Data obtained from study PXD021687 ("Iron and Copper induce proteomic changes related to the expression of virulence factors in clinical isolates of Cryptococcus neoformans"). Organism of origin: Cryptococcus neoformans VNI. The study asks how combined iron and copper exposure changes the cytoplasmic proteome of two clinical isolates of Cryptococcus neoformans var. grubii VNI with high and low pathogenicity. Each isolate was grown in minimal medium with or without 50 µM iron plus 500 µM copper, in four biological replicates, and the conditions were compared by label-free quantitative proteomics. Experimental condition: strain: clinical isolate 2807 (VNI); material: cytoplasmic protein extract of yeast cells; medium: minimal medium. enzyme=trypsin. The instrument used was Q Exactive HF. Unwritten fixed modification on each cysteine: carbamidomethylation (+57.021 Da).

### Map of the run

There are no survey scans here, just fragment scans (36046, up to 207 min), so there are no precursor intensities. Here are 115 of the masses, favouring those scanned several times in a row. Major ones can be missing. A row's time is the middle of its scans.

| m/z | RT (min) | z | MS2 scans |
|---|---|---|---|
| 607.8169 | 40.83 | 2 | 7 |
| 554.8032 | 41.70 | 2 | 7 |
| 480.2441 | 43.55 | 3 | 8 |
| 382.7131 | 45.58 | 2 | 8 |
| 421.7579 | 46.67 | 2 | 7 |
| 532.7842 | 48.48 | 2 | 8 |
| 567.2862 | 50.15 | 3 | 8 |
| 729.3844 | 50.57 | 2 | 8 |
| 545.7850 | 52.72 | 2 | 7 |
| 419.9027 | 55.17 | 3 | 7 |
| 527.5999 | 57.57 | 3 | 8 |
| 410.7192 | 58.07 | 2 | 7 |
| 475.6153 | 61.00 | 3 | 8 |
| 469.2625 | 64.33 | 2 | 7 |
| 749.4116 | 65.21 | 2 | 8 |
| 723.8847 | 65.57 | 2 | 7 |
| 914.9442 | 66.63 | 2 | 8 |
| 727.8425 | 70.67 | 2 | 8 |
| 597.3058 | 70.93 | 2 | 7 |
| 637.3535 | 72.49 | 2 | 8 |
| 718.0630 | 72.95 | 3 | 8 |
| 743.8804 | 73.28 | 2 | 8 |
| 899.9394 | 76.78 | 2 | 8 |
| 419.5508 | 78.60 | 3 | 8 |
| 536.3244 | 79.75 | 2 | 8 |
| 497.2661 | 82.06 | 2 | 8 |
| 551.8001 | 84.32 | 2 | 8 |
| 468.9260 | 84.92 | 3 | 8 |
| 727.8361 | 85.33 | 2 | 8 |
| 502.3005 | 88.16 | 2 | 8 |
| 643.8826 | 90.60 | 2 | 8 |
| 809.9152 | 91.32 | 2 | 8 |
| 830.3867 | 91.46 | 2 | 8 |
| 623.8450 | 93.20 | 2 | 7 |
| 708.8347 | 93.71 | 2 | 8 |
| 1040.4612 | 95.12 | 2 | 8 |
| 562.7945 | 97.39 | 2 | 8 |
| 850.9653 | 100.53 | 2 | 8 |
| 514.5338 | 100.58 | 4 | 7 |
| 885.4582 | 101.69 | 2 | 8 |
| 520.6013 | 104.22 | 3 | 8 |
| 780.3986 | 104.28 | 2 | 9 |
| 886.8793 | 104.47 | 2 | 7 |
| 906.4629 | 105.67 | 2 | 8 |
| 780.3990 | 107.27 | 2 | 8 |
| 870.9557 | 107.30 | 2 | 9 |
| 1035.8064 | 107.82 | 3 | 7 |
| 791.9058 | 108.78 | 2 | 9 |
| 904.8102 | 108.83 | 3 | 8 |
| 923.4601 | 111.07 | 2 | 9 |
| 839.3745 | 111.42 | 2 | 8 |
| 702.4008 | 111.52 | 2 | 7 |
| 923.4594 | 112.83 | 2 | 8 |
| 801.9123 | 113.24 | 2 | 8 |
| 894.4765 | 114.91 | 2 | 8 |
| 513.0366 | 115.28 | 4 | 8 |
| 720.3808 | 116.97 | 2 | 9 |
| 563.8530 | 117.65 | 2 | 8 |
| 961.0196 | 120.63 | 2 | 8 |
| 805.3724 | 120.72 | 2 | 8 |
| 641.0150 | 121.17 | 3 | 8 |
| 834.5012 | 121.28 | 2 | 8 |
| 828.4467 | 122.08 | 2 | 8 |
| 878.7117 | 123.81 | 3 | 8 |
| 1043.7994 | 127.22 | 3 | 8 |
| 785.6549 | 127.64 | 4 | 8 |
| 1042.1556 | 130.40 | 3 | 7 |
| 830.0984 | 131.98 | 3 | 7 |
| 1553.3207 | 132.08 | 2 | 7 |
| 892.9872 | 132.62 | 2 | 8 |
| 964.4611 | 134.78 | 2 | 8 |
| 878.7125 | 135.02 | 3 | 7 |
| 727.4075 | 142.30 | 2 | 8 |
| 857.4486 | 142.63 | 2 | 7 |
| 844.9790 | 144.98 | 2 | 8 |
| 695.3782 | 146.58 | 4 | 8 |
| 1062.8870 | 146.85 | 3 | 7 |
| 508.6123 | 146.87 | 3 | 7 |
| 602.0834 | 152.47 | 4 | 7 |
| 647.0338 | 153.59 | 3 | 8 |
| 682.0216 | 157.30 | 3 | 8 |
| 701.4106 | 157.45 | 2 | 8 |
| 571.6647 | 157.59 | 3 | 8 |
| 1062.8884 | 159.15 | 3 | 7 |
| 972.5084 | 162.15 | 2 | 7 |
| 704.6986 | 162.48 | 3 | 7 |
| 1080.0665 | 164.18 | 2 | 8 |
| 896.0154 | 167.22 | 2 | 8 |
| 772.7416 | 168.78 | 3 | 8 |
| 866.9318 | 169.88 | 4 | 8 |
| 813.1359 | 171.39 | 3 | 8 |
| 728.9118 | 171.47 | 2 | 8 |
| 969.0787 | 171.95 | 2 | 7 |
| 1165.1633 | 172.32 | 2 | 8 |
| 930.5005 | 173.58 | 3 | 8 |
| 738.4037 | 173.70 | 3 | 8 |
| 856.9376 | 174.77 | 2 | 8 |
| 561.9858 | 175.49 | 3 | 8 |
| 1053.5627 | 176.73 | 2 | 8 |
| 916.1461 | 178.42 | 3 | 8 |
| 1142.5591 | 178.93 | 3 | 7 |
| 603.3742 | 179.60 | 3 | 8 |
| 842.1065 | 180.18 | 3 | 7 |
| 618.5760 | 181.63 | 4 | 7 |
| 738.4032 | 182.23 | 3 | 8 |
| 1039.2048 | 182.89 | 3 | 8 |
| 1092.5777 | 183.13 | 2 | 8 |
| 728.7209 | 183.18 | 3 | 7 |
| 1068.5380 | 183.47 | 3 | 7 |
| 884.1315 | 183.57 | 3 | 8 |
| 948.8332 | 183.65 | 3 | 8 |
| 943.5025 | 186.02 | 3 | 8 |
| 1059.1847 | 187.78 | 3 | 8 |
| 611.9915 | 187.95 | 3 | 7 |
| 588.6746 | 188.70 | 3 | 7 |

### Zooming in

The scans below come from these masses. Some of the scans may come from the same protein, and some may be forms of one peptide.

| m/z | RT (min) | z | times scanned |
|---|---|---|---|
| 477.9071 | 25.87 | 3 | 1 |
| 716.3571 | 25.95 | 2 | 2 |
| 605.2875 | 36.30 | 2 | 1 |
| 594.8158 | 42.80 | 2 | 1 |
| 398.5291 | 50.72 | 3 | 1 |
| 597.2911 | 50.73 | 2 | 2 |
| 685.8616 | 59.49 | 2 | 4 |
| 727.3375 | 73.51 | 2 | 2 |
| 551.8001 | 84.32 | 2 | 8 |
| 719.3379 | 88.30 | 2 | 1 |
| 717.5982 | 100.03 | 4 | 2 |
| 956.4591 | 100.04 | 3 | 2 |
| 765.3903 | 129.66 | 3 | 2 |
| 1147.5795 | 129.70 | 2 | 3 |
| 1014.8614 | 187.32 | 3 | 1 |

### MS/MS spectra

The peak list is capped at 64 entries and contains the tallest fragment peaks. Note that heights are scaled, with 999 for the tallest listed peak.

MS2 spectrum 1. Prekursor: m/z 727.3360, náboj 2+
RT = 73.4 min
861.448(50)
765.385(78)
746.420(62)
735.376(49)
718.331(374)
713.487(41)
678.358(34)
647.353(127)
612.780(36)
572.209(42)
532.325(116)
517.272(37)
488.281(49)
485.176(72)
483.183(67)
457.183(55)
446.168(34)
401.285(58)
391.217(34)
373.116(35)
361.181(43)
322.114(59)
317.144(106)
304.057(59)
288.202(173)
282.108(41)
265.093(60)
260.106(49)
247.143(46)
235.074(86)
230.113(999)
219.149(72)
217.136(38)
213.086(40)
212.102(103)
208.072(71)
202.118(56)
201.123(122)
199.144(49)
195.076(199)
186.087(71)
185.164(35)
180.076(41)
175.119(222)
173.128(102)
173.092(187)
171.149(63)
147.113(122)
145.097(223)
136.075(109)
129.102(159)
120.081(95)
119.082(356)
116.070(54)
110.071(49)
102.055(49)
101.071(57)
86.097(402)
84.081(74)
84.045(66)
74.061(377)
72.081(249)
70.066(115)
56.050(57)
Sequence: TQSM[+15.9949]EDVDMILR
Confidence: confident
What each peak is: 72.081 = immonium V | 74.061 = a1 | 84.045 = immonium E-H2O | 86.097 = immonium L/I | 101.071 = immonium Q | 102.055 = immonium E | 175.119 = y1 | 202.118 = a2 | 212.102 = b2-H2O | 213.086 = b2-NH3 | 230.113 = b2 | 235.074 = internal-SM[+15.9949] | 288.202 = y2 | 317.144 = b3 | 401.285 = y3 | 446.168 = b4-H2O | 532.325 = y4 | 612.780 = y10 2+ | 647.353 = y5 | 718.331 = precursor-H2O 2+ | 746.420 = y6 | 861.448 = y7

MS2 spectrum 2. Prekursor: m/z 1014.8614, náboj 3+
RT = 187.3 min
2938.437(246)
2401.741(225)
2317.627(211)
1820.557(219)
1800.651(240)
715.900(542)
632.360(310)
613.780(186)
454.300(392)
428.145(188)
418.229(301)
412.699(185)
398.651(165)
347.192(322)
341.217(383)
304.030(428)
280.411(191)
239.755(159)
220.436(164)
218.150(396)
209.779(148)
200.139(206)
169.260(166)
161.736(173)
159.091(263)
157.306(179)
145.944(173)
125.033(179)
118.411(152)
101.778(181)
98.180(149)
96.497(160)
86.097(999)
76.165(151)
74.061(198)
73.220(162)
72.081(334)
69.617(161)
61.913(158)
Sequence: IINISQDGPENTVSTLWNDLSITLAEAK
Confidence: fairly confident
What each peak is: 72.081 = immonium V | 74.061 = y1 2+ | 86.097 = immonium L/I | 159.091 = immonium W | 200.139 = y2-H2O | 218.150 = y2 | 341.217 = b3 | 347.192 = y3 | 418.229 = y4 | 454.300 = b4 | 632.360 = y6

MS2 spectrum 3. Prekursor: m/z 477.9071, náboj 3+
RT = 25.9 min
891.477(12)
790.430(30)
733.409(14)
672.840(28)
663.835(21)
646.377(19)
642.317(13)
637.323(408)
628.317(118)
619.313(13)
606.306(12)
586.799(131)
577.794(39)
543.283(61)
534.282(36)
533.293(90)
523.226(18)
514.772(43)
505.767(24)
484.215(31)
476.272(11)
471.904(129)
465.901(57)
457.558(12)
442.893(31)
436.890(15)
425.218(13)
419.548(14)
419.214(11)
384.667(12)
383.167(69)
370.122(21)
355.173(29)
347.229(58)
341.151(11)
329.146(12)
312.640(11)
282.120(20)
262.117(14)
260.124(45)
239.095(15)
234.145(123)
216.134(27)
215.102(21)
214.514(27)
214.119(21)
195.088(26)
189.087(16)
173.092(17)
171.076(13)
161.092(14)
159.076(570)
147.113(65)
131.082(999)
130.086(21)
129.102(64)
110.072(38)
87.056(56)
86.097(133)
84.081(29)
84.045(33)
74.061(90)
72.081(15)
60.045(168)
Sequence: SATSGHTGSLGEISK
Confidence: confident
What each peak is: 60.045 = a1 | 74.061 = y1 2+ | 84.045 = immonium E-H2O | 84.081 = immonium K-NH3 | 86.097 = immonium L/I | 110.072 = immonium H | 129.102 = y1-H2O | 130.086 = y1-NH3 | 131.082 = a2 | 147.113 = y1 | 159.076 = b2 | 161.092 = internal-TS-CO | 171.076 = internal-TS-H2O | 173.092 = internal-AT | 189.087 = internal-TS | 195.088 = internal-GH | 216.134 = y2-H2O | 234.145 = y2 | 260.124 = b3 | 262.117 = b6-H2O 2+ | 282.120 = internal-SGH | 312.640 = b7-H2O 2+ | 329.146 = b4-H2O | 341.151 = b8-H2O 2+ | 347.229 = y3 | 383.167 = internal-TSGH | 384.667 = b9-H2O 2+ | 425.218 = y13 3+ | 471.904 = precursor-H2O 3+ | 476.272 = y4 | 505.767 = y10-H2O 2+ | 514.772 = y10 2+ | 523.226 = b6-H2O | 533.293 = y5 | 534.282 = y11-H2O 2+ | 543.283 = y11 2+ | 577.794 = y12-H2O 2+ | 586.799 = y12 2+ | 628.317 = y13-H2O 2+ | 637.323 = y13 2+ | 646.377 = y6 | 663.835 = y14-H2O 2+ | 672.840 = y14 2+ | 733.409 = y7 | 790.430 = y8 | 891.477 = y9

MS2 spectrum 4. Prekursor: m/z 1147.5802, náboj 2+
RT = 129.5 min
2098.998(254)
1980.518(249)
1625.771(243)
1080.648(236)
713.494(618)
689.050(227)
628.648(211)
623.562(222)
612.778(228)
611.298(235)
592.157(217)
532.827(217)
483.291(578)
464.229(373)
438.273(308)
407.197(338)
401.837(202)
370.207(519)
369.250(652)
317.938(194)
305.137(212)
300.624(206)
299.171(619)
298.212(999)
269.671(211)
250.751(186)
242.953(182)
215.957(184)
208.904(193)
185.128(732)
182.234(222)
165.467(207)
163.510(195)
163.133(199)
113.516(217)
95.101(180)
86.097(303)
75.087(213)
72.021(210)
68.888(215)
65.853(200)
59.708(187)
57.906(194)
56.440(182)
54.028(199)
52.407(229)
Sequence: AILANPSTYEILNPADFGMTR
Confidence: fairly confident
What each peak is: 86.097 = immonium L/I | 185.128 = b2 | 298.212 = b3 | 299.171 = internal-LAN | 369.250 = b4 | 438.273 = internal-ILNP | 464.229 = y4 | 483.291 = b5 | 611.298 = y5

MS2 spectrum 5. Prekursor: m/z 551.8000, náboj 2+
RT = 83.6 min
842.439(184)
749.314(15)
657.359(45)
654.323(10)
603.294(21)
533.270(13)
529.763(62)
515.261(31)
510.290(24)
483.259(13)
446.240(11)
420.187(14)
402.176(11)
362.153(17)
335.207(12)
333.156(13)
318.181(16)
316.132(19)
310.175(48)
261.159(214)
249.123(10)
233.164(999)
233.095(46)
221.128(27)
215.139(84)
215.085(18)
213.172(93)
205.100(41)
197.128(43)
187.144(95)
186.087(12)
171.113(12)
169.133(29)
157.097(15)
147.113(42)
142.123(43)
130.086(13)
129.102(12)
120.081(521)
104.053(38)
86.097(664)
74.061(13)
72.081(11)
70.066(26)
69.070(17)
Sequence: FIGQFSIYK
Confidence: confident
What each peak is: 86.097 = immonium L/I | 120.081 = immonium F | 129.102 = y1-H2O | 130.086 = y1-NH3 | 147.113 = y1 | 171.113 = internal-IG | 186.087 = internal-GQ | 233.164 = a2 | 261.159 = b2 | 310.175 = y2 | 318.181 = b3 | 333.156 = internal-GQF | 420.187 = internal-GQFS | 446.240 = b4 | 510.290 = y4 | 657.359 = y5 | 842.439 = y7

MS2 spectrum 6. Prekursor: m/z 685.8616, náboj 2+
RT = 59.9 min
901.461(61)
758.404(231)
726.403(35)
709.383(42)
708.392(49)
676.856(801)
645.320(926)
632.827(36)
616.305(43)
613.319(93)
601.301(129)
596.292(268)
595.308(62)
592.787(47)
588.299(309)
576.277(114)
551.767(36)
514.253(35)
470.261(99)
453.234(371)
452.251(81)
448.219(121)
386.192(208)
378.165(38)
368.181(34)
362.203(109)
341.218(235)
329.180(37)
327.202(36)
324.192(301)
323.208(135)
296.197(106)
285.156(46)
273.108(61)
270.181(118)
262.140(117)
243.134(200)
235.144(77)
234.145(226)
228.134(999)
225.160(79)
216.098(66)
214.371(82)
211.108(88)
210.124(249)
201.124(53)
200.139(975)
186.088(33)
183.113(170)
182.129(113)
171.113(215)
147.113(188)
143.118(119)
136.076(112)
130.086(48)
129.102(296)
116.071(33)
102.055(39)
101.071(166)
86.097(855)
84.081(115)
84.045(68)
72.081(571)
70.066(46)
Sequence: LNLNPSRGAGDTR
Confidence: fairly confident
What each peak is: 70.066 = immonium P | 86.097 = immonium L/I | 186.088 = internal-GAG | 200.139 = a2 | 210.124 = b2-H2O | 211.108 = b2-NH3 | 228.134 = b2 | 323.208 = b3-H2O | 324.192 = b3-NH3 | 341.218 = b3 | 448.219 = y4 | 576.277 = y6 | 676.856 = precursor-H2O 2+

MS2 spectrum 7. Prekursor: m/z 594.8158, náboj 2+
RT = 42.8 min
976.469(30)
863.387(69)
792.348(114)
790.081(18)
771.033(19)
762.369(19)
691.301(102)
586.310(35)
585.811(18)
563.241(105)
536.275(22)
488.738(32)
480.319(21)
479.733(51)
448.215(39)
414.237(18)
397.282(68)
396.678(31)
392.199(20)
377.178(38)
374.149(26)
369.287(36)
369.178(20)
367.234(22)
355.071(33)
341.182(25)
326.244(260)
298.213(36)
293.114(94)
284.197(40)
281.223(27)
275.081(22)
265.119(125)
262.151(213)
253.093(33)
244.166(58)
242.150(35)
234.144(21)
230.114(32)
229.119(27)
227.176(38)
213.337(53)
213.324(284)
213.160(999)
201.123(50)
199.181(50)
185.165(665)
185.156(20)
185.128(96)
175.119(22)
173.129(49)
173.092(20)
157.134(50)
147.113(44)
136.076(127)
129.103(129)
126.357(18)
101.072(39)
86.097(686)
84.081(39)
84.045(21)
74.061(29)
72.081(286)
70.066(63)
Sequence: VLLATQDADSR
Confidence: confident
What each peak is: 72.081 = immonium V | 74.061 = immonium T | 84.045 = immonium Q-NH3 | 86.097 = immonium L/I | 101.072 = immonium Q | 157.134 = internal-LA-CO | 173.092 = internal-AT | 175.119 = y1 | 185.128 = internal-LA | 185.165 = a2 | 199.181 = internal-LL-CO | 213.160 = b2 | 227.176 = internal-LL | 230.114 = internal-TQ | 262.151 = y2 | 298.213 = internal-LLA | 326.244 = b3 | 369.287 = a4 | 377.178 = y3 | 396.678 = y7 2+ | 397.282 = b4 | 414.237 = internal-LATQ | 448.215 = y4 | 479.733 = y9-H2O 2+ | 480.319 = b5-H2O | 488.738 = y9 2+ | 536.275 = y10-H2O 2+ | 563.241 = y5 | 585.811 = precursor-H2O 2+ | 691.301 = y6 | 792.348 = y7 | 863.387 = y8 | 976.469 = y9

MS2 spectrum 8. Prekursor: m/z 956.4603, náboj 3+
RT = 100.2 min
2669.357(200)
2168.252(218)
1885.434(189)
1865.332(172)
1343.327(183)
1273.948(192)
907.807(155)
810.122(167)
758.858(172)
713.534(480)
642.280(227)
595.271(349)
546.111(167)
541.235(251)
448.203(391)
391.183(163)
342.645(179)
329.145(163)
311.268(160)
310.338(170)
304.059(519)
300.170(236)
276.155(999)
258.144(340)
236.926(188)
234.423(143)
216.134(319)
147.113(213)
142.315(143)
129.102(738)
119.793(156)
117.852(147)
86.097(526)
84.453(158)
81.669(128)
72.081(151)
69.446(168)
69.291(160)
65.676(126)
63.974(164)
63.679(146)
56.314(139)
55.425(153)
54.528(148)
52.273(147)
Sequence: SATSGHTGSLGEISKQEIENVFFGDEK
Confidence: fairly confident
What each peak is: 72.081 = immonium V | 86.097 = immonium L/I | 129.102 = y1-H2O | 147.113 = y1 | 258.144 = y2-H2O | 276.155 = y2 | 329.145 = b4-H2O | 391.183 = y3 | 448.203 = y4 | 541.235 = b6 | 595.271 = y5 | 642.280 = b7

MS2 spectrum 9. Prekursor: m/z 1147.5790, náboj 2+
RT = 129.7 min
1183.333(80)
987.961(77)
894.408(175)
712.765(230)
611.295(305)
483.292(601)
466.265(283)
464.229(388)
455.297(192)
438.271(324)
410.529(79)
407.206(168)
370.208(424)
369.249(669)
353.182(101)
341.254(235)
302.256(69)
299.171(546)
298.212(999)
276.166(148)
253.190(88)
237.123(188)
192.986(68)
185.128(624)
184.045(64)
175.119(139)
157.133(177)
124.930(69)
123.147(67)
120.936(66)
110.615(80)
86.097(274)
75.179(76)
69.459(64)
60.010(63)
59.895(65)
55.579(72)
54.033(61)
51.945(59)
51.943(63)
The same precursor as scan 4 and at about the same time. Recurring here: that scan's b2, b3, b4, b5, y4 and y5.
Sequence: AILANPSTYEILNPADFGMTR
Confidence: confident
What each peak is: 86.097 = immonium L/I | 157.133 = a2 | 175.119 = y1 | 185.128 = b2 | 276.166 = y2 | 298.212 = b3 | 299.171 = internal-LAN | 341.254 = a4 | 369.249 = b4 | 407.206 = y3 | 438.271 = internal-ILNP | 455.297 = a5 | 464.229 = y4 | 466.265 = b5-NH3 | 483.292 = b5 | 611.295 = y5 | 894.408 = y8

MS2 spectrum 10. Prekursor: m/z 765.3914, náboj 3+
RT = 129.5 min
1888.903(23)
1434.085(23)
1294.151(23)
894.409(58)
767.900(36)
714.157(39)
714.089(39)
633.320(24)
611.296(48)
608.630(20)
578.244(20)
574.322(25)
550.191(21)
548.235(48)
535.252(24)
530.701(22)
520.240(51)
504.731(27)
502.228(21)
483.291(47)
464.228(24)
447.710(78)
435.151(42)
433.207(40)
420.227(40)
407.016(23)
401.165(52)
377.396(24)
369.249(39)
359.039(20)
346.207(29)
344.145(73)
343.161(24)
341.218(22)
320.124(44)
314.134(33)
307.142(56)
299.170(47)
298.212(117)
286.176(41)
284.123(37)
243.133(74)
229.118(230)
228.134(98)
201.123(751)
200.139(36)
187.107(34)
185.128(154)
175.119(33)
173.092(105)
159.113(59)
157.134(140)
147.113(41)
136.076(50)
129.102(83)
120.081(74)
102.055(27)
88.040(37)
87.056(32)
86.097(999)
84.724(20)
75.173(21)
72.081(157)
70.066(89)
Same neutral mass as scan 4, in a different charge state and at about the same time. Recurring here: that scan's b2, b3, b4, b5, y4 and y5.
Sequence: AILANPSTYEILNPADFGMTR
Confidence: fairly confident
What each peak is: 70.066 = immonium P | 86.097 = immonium L/I | 87.056 = immonium N | 88.040 = immonium D | 102.055 = immonium E | 120.081 = immonium F | 136.076 = immonium Y | 157.134 = a2 | 175.119 = y1 | 185.128 = b2 | 200.139 = internal-LN-CO | 228.134 = internal-LN | 243.133 = internal-EI | 284.123 = internal-PAD | 298.212 = b3 | 299.170 = internal-LAN | 320.124 = internal-DFG | 341.218 = internal-ILN | 369.249 = b4 | 447.710 = y8 2+ | 464.228 = y4 | 483.291 = b5 | 504.731 = y9 2+ | 578.244 = internal-PSTYE | 611.296 = y5 | 894.409 = y8
Further peaks fit a co-eluting peptide: DIDGFLVGGASLKPEFIDICK/3 at m/z 765.39, with 147.113 = y1 | 229.118 = b2 | 307.142 = y2 | 344.145 = b3 | 401.165 = b4 | 420.227 = y3 | 535.252 = y4 | 548.235 = b5

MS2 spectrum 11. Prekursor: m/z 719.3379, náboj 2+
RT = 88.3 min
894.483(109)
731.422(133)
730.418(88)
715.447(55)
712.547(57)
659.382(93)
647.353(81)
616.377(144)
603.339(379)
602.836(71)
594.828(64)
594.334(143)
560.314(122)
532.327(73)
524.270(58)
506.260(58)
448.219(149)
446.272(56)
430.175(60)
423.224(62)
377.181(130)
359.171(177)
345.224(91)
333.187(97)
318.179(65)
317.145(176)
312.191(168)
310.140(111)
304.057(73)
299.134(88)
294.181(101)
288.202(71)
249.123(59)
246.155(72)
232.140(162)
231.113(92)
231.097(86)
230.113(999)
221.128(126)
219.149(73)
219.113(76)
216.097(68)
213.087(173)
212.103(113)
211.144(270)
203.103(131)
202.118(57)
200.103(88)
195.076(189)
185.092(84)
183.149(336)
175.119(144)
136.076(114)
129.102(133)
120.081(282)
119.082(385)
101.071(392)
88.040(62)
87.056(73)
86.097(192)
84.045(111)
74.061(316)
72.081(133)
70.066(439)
Against scan 1, the neutral mass is about 16.00 Da lighter. Recurring here: scan 1's b2, b3, y1, y2, y4 and y5.
Sequence: TQSMEDVDMILR
Confidence: confident
What each peak is: 72.081 = immonium V | 74.061 = a1 | 84.045 = immonium E-H2O | 86.097 = immonium L/I | 88.040 = immonium D | 101.071 = immonium Q | 175.119 = y1 | 202.118 = a2 | 212.103 = b2-H2O | 213.087 = b2-NH3 | 230.113 = b2 | 288.202 = y2 | 299.134 = b3-H2O | 317.145 = b3 | 430.175 = b4-H2O | 532.327 = y4 | 647.353 = y5
Further peaks fit a co-eluting peptide: ETPLTYAVNLSAR/2 at m/z 717.88, with 231.097 = b2 | 246.155 = y2 | 333.187 = y3 | 446.272 = y4 | 560.314 = y5 | 659.382 = y6 | 730.418 = y7

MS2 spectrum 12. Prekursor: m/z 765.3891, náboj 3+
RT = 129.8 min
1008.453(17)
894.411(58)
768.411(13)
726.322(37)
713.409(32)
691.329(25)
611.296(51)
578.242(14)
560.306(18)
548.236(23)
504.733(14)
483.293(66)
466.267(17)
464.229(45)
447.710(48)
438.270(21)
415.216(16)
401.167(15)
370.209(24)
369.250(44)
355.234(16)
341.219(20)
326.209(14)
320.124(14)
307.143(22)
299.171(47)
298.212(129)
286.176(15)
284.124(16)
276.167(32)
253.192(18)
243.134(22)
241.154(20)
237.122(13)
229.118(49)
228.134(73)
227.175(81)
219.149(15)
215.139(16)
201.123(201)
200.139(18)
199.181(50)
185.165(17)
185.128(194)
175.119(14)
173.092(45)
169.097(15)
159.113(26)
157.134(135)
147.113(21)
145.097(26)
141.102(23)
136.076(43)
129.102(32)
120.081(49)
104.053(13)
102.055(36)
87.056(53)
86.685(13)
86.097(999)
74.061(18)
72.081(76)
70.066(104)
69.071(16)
The same neutral mass as scan 4, at another charge and at about the same time. The peaks in common include that scan's b2, b3, b4, b5, y4 and y5.
Sequence: AILANPSTYEILNPADFGMTR
Confidence: confident
What each peak is: 70.066 = immonium P | 74.061 = immonium T | 86.097 = immonium L/I | 87.056 = immonium N | 102.055 = immonium E | 104.053 = immonium M | 120.081 = immonium F | 136.076 = immonium Y | 141.102 = internal-PA-CO | 157.134 = a2 | 169.097 = internal-PA | 175.119 = y1 | 185.128 = b2 | 199.181 = internal-IL-CO | 200.139 = internal-LN-CO | 215.139 = internal-EI-CO | 227.175 = internal-IL | 228.134 = internal-LN | 243.134 = internal-EI | 276.167 = y2 | 284.124 = internal-PAD | 298.212 = b3 | 299.171 = internal-LAN | 320.124 = internal-DFG | 341.219 = internal-ILN | 369.250 = b4 | 438.270 = internal-ILNP | 447.710 = y8 2+ | 464.229 = y4 | 466.267 = b5-NH3 | 483.293 = b5 | 504.733 = y9 2+ | 578.242 = internal-PSTYE | 611.296 = y5 | 691.329 = internal-PSTYEI | 726.322 = y6 | 894.411 = y8 | 1008.453 = y9

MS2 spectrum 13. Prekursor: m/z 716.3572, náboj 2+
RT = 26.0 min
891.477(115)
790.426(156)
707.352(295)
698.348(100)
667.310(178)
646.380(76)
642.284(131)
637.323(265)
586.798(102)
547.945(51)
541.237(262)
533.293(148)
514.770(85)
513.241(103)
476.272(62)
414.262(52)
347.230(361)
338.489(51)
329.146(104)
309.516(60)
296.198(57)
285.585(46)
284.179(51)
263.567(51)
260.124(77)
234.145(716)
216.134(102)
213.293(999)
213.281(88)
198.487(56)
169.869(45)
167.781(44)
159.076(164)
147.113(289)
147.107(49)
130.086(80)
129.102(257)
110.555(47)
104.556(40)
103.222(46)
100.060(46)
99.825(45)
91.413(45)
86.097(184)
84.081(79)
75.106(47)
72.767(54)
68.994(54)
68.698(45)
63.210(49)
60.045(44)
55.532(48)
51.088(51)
The same neutral mass as scan 3, in a different charge state and at about the same time. Recurring here: scan 3's y4, y5, y6, y8, y9, y10 2+, y12 2+ and y13 2+.
Sequence: SATSGHTGSLGEISK
Confidence: confident
What each peak is: 60.045 = a1 | 84.081 = immonium K-NH3 | 86.097 = immonium L/I | 129.102 = y1-H2O | 130.086 = y1-NH3 | 147.113 = y1 | 159.076 = b2 | 216.134 = y2-H2O | 234.145 = y2 | 260.124 = b3 | 329.146 = b4-H2O | 347.230 = y3 | 476.272 = y4 | 513.241 = a6 | 514.770 = y10 2+ | 533.293 = y5 | 541.237 = b6 | 586.798 = y12 2+ | 637.323 = y13 2+ | 642.284 = b7 | 646.380 = y6 | 707.352 = precursor-H2O 2+ | 790.426 = y8 | 891.477 = y9

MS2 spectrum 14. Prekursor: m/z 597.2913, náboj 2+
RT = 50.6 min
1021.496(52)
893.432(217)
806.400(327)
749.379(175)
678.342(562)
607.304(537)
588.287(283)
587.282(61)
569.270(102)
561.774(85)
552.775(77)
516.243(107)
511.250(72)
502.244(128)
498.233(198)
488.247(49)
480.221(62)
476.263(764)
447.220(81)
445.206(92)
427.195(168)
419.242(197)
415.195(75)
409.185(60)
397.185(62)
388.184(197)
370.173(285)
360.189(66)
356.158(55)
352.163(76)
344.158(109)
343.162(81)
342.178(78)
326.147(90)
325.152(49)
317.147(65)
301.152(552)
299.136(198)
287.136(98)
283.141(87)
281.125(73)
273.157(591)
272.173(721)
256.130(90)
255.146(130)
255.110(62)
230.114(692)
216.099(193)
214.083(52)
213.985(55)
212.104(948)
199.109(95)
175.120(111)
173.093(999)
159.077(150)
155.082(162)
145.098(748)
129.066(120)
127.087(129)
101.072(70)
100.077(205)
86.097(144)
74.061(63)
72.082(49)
Sequence: ATGASGAAMGFPR
Confidence: confident
What each peak is: 74.061 = immonium T | 101.072 = internal-GA-CO | 129.066 = internal-GA | 145.098 = a2 | 155.082 = b2-H2O | 159.077 = internal-TG | 173.093 = b2 | 175.120 = y1 | 212.104 = b3-H2O | 216.099 = internal-GAS | 230.114 = b3 | 255.146 = y2-NH3 | 272.173 = y2 | 273.157 = a4 | 283.141 = b4-H2O | 287.136 = internal-ASGA | 301.152 = b4 | 317.147 = internal-TGAS | 360.189 = a5 | 370.173 = b5-H2O | 388.184 = b5 | 419.242 = y3 | 427.195 = b6-H2O | 445.206 = b6 | 447.220 = y9 2+ | 476.263 = y4 | 488.247 = a7 | 498.233 = b7-H2O | 502.244 = y11-H2O 2+ | 511.250 = y11 2+ | 516.243 = b7 | 561.774 = y12 2+ | 569.270 = b8-H2O | 587.282 = b8 | 588.287 = precursor-H2O 2+ | 607.304 = y5 | 678.342 = y6 | 749.379 = y7 | 806.400 = y8 | 893.432 = y9 | 1021.496 = y11

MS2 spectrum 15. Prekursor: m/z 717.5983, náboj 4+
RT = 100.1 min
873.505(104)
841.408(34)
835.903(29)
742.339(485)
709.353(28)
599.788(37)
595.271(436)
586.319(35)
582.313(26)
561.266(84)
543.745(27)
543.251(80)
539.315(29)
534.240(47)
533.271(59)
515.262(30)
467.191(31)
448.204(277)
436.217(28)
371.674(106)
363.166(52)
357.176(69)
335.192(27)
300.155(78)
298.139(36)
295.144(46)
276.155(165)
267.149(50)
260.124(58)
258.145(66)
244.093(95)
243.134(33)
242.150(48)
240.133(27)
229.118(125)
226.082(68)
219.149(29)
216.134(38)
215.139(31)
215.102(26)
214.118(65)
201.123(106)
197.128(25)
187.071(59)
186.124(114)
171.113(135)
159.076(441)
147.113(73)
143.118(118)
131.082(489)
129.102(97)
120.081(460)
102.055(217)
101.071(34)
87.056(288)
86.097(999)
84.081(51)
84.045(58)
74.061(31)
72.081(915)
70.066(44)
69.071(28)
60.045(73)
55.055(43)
Same neutral mass as scan 8, at another charge and at about the same time. Recurring here: that scan's y1, y2, y4 and y5.
Sequence: SATSGHTGSLGEISKQEIENVFFGDEK
Confidence: fairly confident
What each peak is: 60.045 = a1 | 72.081 = immonium V | 74.061 = y1 2+ | 84.045 = immonium E-H2O | 84.081 = immonium K-NH3 | 86.097 = immonium L/I | 87.056 = immonium N | 101.071 = immonium Q | 102.055 = immonium E | 120.081 = immonium F | 129.102 = y1-H2O | 131.082 = a2 | 143.118 = internal-LG-CO | 147.113 = y1 | 159.076 = b2 | 171.113 = internal-LG | 186.124 = internal-NV-CO | 187.071 = internal-GE | 201.123 = internal-SL | 214.118 = internal-NV | 215.139 = internal-EI-CO | 216.134 = internal-SK | 226.082 = internal-EN-H2O | 243.134 = internal-EI | 244.093 = internal-EN | 258.145 = y2-H2O | 260.124 = b3 | 267.149 = internal-FF-CO | 276.155 = y2 | 295.144 = internal-FF | 298.139 = y5 2+ | 300.155 = internal-LGE | 357.176 = internal-IEN | 371.674 = y6 2+ | 448.204 = y4 | 467.191 = internal-FFGD | 534.240 = b12-H2O 2+ | 543.251 = b12 2+ | 595.271 = y5 | 599.788 = b13 2+ | 709.353 = b21 3+ | 742.339 = y6 | 835.903 = b17 2+ | 841.408 = y7

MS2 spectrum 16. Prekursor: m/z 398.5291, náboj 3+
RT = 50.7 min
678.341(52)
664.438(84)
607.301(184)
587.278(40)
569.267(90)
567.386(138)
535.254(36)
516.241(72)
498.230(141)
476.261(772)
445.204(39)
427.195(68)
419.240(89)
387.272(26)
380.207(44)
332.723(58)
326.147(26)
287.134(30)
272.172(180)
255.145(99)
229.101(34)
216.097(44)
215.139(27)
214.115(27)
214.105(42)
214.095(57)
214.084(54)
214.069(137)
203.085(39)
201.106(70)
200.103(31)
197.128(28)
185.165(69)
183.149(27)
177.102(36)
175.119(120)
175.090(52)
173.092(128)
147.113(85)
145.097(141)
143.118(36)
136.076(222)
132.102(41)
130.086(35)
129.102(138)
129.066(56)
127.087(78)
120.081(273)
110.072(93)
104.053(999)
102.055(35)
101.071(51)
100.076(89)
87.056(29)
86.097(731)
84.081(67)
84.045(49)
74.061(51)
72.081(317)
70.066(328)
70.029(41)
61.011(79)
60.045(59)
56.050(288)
The same neutral mass as scan 14, in a different charge state and at about the same time. Recurring here: scan 14's b7, b8, y1, y2, y3, y4, y5 and y6.
Sequence: ATGASGAAMGFPR
Confidence: confident
What each peak is: 60.045 = immonium S | 70.066 = immonium P | 74.061 = immonium T | 101.071 = internal-GA-CO | 104.053 = immonium M | 120.081 = immonium F | 129.066 = internal-GA | 145.097 = a2 | 173.092 = b2 | 175.090 = internal-AM-CO | 175.119 = y1 | 200.103 = internal-GAA | 203.085 = internal-AM | 216.097 = internal-GAS | 255.145 = y2-NH3 | 272.172 = y2 | 287.134 = internal-ASGA | 419.240 = y3 | 427.195 = b6-H2O | 445.204 = b6 | 476.261 = y4 | 498.230 = b7-H2O | 516.241 = b7 | 569.267 = b8-H2O | 587.278 = b8 | 607.301 = y5 | 678.341 = y6

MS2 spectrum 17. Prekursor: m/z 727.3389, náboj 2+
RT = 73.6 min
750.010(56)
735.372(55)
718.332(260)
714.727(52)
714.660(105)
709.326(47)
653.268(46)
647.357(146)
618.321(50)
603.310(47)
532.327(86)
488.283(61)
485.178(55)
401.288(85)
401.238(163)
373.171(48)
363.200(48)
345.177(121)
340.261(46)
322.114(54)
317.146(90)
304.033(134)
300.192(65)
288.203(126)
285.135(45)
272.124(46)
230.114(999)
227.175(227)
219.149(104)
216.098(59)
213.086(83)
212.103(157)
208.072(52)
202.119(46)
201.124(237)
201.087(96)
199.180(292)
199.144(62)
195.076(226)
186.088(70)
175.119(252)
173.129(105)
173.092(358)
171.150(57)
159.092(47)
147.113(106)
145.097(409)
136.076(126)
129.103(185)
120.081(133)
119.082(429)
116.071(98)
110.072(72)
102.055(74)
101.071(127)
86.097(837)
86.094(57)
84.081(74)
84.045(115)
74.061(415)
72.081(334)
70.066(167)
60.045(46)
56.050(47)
The same precursor as scan 1 and at about the same time. Recurring here: scan 1's b2, b3, y1, y2, y3, y4 and y5.
Sequence: TQSM[+15.9949]EDVDMILR
Confidence: confident
What each peak is: 60.045 = immonium S | 72.081 = immonium V | 74.061 = a1 | 84.045 = immonium E-H2O | 86.097 = immonium L/I | 101.071 = immonium Q | 102.055 = immonium E | 175.119 = y1 | 199.180 = internal-IL-CO | 202.119 = a2 | 212.103 = b2-H2O | 213.086 = b2-NH3 | 216.098 = internal-QS | 227.175 = internal-IL | 230.114 = b2 | 288.203 = y2 | 317.146 = b3 | 401.288 = y3 | 532.327 = y4 | 647.357 = y5 | 718.332 = precursor-H2O 2+

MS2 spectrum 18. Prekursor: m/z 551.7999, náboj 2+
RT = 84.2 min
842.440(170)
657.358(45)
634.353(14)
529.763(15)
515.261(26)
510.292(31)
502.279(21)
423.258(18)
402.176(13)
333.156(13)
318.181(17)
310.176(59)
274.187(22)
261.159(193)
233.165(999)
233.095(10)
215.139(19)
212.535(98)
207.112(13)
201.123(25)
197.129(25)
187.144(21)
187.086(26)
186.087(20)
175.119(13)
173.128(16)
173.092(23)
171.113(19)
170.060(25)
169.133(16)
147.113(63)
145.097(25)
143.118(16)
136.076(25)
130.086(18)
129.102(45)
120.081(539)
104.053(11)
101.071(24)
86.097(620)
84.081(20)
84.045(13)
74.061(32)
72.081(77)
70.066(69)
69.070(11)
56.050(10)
The same precursor as scan 5. Recurring here: that scan's b2, b3, y1, y2, y4, y5 and y7.
Sequence: FIGQFSIYK
Confidence: confident
What each peak is: 84.045 = immonium Q-NH3 | 84.081 = immonium K-NH3 | 86.097 = immonium L/I | 101.071 = immonium Q | 120.081 = immonium F | 129.102 = y1-H2O | 130.086 = y1-NH3 | 136.076 = immonium Y | 143.118 = internal-IG-CO | 147.113 = y1 | 171.113 = internal-IG | 173.128 = internal-SI-CO | 186.087 = internal-GQ | 201.123 = internal-SI | 233.165 = a2 | 261.159 = b2 | 310.176 = y2 | 318.181 = b3 | 333.156 = internal-GQF | 423.258 = y3 | 510.292 = y4 | 657.358 = y5 | 842.440 = y7

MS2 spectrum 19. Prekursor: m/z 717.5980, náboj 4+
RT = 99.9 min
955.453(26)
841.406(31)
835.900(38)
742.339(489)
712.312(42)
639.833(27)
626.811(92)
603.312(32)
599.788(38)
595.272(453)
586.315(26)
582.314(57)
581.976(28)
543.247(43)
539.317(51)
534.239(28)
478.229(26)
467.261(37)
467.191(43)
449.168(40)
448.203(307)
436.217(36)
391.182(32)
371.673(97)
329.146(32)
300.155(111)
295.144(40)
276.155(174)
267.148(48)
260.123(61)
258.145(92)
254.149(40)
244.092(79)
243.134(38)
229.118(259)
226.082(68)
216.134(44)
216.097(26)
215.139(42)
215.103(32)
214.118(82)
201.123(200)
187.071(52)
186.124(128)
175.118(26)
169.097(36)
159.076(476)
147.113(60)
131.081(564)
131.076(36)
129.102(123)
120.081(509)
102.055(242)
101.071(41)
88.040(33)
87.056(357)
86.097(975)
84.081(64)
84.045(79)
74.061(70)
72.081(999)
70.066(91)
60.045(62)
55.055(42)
Same precursor as scan 15 and at about the same time. Recurring here: that scan's y1, y1 2+, y2, y4, y5, y6, y6 2+ and y7.
Sequence: SATSGHTGSLGEISKQEIENVFFGDEK
Confidence: confident
What each peak is: 60.045 = a1 | 72.081 = immonium V | 74.061 = y1 2+ | 84.045 = immonium E-H2O | 84.081 = immonium K-NH3 | 86.097 = immonium L/I | 87.056 = immonium N | 88.040 = immonium D | 101.071 = immonium Q | 102.055 = immonium E | 120.081 = immonium F | 129.102 = y1-H2O | 131.081 = a2 | 147.113 = y1 | 159.076 = b2 | 186.124 = internal-NV-CO | 187.071 = internal-GE | 201.123 = internal-SL | 214.118 = internal-NV | 215.139 = internal-EI-CO | 216.097 = internal-EN-CO | 216.134 = internal-SK | 226.082 = internal-EN-H2O | 243.134 = internal-EI | 244.092 = internal-EN | 258.145 = y2-H2O | 260.123 = b3 | 267.148 = internal-FF-CO | 276.155 = y2 | 295.144 = internal-FF | 300.155 = internal-LGE | 329.146 = b4-H2O | 371.673 = y6 2+ | 391.182 = y3 | 448.203 = y4 | 449.168 = internal-FGDE | 467.191 = internal-FFGD | 478.229 = y8 2+ | 534.239 = b12-H2O 2+ | 543.247 = b12 2+ | 595.272 = y5 | 599.788 = b13 2+ | 742.339 = y6 | 835.900 = b17 2+ | 841.406 = y7 | 955.453 = y8

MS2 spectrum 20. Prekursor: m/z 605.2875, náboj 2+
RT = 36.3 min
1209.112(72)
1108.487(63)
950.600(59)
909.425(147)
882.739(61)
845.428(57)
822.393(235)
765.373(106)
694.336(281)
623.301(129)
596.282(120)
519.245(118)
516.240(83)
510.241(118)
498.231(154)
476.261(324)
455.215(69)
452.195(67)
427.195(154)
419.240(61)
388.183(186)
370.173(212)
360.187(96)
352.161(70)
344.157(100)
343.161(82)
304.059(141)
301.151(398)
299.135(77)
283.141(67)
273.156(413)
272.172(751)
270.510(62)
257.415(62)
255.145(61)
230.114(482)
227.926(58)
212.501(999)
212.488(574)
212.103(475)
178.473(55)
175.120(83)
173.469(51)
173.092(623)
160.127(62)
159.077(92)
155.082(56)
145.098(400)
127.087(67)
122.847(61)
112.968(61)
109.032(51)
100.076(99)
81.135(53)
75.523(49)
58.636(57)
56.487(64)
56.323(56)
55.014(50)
Against scan 14, the neutral mass is about 15.99 Da heavier. Shared peaks include scan 14's b3, b4, b5, b7, y1, y2, y3 and y4. Moved by the same mass: that scan's y5 to 623.301, y6 to 694.336, y7 to 765.373, y8 to 822.393, y9 to 909.425.
Sequence: ATGASGAAM[+15.9949]GFPR
Confidence: confident
What each peak is: 145.098 = a2 | 155.082 = b2-H2O | 159.077 = internal-TG | 173.092 = b2 | 175.120 = y1 | 212.103 = b3-H2O | 230.114 = b3 | 255.145 = y2-NH3 | 272.172 = y2 | 273.156 = a4 | 283.141 = b4-H2O | 301.151 = b4 | 360.187 = a5 | 370.173 = b5-H2O | 388.183 = b5 | 419.240 = y3 | 427.195 = b6-H2O | 455.215 = y9 2+ | 476.261 = y4 | 498.231 = b7-H2O | 510.241 = y11-H2O 2+ | 516.240 = b7 | 519.245 = y11 2+ | 596.282 = precursor-H2O 2+ | 623.301 = y5 | 694.336 = y6 | 765.373 = y7 | 822.393 = y8 | 845.428 = y9-CH4SO | 909.425 = y9

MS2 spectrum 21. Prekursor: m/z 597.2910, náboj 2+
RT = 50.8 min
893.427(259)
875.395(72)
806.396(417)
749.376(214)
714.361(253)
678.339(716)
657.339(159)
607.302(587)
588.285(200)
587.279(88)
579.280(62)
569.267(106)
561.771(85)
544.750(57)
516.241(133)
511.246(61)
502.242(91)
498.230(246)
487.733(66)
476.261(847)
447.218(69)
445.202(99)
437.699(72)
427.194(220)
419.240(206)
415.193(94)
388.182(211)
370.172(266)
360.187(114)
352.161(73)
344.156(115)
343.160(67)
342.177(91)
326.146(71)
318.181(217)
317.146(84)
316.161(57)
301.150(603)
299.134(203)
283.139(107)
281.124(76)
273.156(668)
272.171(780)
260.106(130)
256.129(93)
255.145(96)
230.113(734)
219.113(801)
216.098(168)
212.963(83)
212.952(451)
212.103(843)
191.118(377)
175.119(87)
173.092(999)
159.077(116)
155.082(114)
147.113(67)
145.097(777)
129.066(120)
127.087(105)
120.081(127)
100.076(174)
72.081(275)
Same precursor as scan 14 and at about the same time. The peaks in common include that scan's y5, y6, y7, y8, y9, y9 2+, y11 2+ and y12 2+.
Sequence: ATGASGAAMGFPR
Confidence: confident
What each peak is: 120.081 = immonium F | 129.066 = internal-GA | 145.097 = a2 | 155.082 = b2-H2O | 159.077 = internal-TG | 173.092 = b2 | 175.119 = y1 | 212.103 = b3-H2O | 216.098 = internal-GAS | 230.113 = b3 | 255.145 = y2-NH3 | 260.106 = internal-AMG | 272.171 = y2 | 273.156 = a4 | 283.139 = b4-H2O | 301.150 = b4 | 317.146 = internal-TGAS | 360.187 = a5 | 370.172 = b5-H2O | 388.182 = b5 | 419.240 = y3 | 427.194 = b6-H2O | 445.202 = b6 | 447.218 = y9 2+ | 476.261 = y4 | 498.230 = b7-H2O | 502.242 = y11-H2O 2+ | 511.246 = y11 2+ | 516.241 = b7 | 561.771 = y12 2+ | 569.267 = b8-H2O | 587.279 = b8 | 588.285 = precursor-H2O 2+ | 607.302 = y5 | 678.339 = y6 | 749.376 = y7 | 806.396 = y8 | 893.427 = y9

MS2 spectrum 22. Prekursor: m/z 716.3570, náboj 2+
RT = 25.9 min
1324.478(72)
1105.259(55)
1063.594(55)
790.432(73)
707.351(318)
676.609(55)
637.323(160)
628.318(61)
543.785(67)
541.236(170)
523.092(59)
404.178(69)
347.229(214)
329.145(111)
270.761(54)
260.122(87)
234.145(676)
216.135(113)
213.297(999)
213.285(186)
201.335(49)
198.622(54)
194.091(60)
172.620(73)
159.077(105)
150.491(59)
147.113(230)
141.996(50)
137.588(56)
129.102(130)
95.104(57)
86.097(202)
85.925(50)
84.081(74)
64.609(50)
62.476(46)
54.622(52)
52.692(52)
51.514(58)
The same neutral mass as scan 3, at another charge and at about the same time. The peaks in common include that scan's b2, b3, y1, y2, y3, y8 and y13 2+.
Sequence: SATSGHTGSLGEISK
Confidence: confident
What each peak is: 84.081 = immonium K-NH3 | 86.097 = immonium L/I | 129.102 = y1-H2O | 147.113 = y1 | 159.077 = b2 | 216.135 = y2-H2O | 234.145 = y2 | 260.122 = b3 | 329.145 = b4-H2O | 347.229 = y3 | 404.178 = b5 | 541.236 = b6 | 628.318 = y13-H2O 2+ | 637.323 = y13 2+ | 707.351 = precursor-H2O 2+ | 790.432 = y8

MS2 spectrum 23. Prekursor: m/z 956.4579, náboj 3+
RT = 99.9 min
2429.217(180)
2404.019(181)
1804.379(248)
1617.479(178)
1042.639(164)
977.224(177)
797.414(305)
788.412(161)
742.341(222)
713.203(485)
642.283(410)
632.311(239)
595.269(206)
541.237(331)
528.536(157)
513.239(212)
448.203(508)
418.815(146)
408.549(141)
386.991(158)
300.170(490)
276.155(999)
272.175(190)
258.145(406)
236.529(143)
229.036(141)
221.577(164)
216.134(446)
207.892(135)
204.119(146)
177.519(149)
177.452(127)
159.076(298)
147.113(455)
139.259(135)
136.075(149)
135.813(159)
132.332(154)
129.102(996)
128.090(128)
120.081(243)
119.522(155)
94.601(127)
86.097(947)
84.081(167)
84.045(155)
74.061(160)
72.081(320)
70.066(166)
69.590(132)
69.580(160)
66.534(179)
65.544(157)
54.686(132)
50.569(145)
Same precursor as scan 8 and at about the same time. Shared peaks include scan 8's b6, b7, y1, y2, y4 and y5.
Sequence: SATSGHTGSLGEISKQEIENVFFGDEK
Confidence: fairly confident
What each peak is: 72.081 = immonium V | 74.061 = y1 2+ | 84.045 = immonium E-H2O | 84.081 = immonium K-NH3 | 86.097 = immonium L/I | 120.081 = immonium F | 129.102 = y1-H2O | 147.113 = y1 | 159.076 = b2 | 258.145 = y2-H2O | 276.155 = y2 | 448.203 = y4 | 513.239 = a6 | 541.237 = b6 | 595.269 = y5 | 642.283 = b7 | 742.341 = y6

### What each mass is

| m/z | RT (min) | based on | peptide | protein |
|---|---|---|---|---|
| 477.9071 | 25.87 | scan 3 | SATSGHTGSLGEISK | Ribosome maturation protein SDO1/SBDS N-terminal domain-containing protein (J9W025) |
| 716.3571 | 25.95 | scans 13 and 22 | SATSGHTGSLGEISK | Ribosome maturation protein SDO1/SBDS N-terminal domain-containing protein (J9W025) |
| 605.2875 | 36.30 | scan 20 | ATGASGAAM[+15.9949]GFPR | Ribosome maturation protein SDO1/SBDS N-terminal domain-containing protein (J9W025) |
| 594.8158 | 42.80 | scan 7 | VLLATQDADSR | 3-hydroxyisobutyrate dehydrogenase (J9VI38) |
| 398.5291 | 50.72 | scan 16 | ATGASGAAMGFPR | Ribosome maturation protein SDO1/SBDS N-terminal domain-containing protein (J9W025) |
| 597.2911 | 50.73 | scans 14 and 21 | ATGASGAAMGFPR | Ribosome maturation protein SDO1/SBDS N-terminal domain-containing protein (J9W025) |
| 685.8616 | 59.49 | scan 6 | LNLNPSRGAGDTR | Ribosome maturation protein SDO1/SBDS N-terminal domain-containing protein (J9W025) |
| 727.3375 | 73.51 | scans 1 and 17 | TQSM[+15.9949]EDVDMILR | homocitrate synthase (J9VTV3) |
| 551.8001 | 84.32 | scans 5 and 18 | FIGQFSIYK | Ribosome maturation protein SDO1/SBDS N-terminal domain-containing protein (J9W025) |
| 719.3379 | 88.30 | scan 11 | TQSMEDVDMILR | homocitrate synthase (J9VTV3) |
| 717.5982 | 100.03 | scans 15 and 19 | SATSGHTGSLGEISKQEIENVFFGDEK | Ribosome maturation protein SDO1/SBDS N-terminal domain-containing protein (J9W025) |
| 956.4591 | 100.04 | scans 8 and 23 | SATSGHTGSLGEISKQEIENVFFGDEK | Ribosome maturation protein SDO1/SBDS N-terminal domain-containing protein (J9W025) |
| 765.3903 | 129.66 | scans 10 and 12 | AILANPSTYEILNPADFGMTR | homocitrate synthase (J9VTV3) |
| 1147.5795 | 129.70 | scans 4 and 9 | AILANPSTYEILNPADFGMTR | homocitrate synthase (J9VTV3) |
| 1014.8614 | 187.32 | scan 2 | IINISQDGPENTVSTLWNDLSITLAEAK | 3-hydroxyisobutyrate dehydrogenase (J9VI38) |

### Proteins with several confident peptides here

- Scans 1, 4, 9, 10, 11, 12 and 17: 2 peptides of homocitrate synthase (CNAG_00992, J9VTV3). These scans cover residues 359-379 and 424-435 of its 489 residues.
- Scans 2 and 7: 2 peptides of 3-hydroxyisobutyrate dehydrogenase (CNAG_02590, J9VI38). These scans cover residues 333-343 and 534-561 of its 604 residues.
- Scans 3, 5, 6, 8, 13, 14, 15, 16, 18, 19, 20, 21, 22 and 23: 5 peptides of Ribosome maturation protein SDO1/SBDS N-terminal domain-containing protein (CNAG_06075, J9W025). These scans cover residues 44-79 and 110-135 of its 135 residues.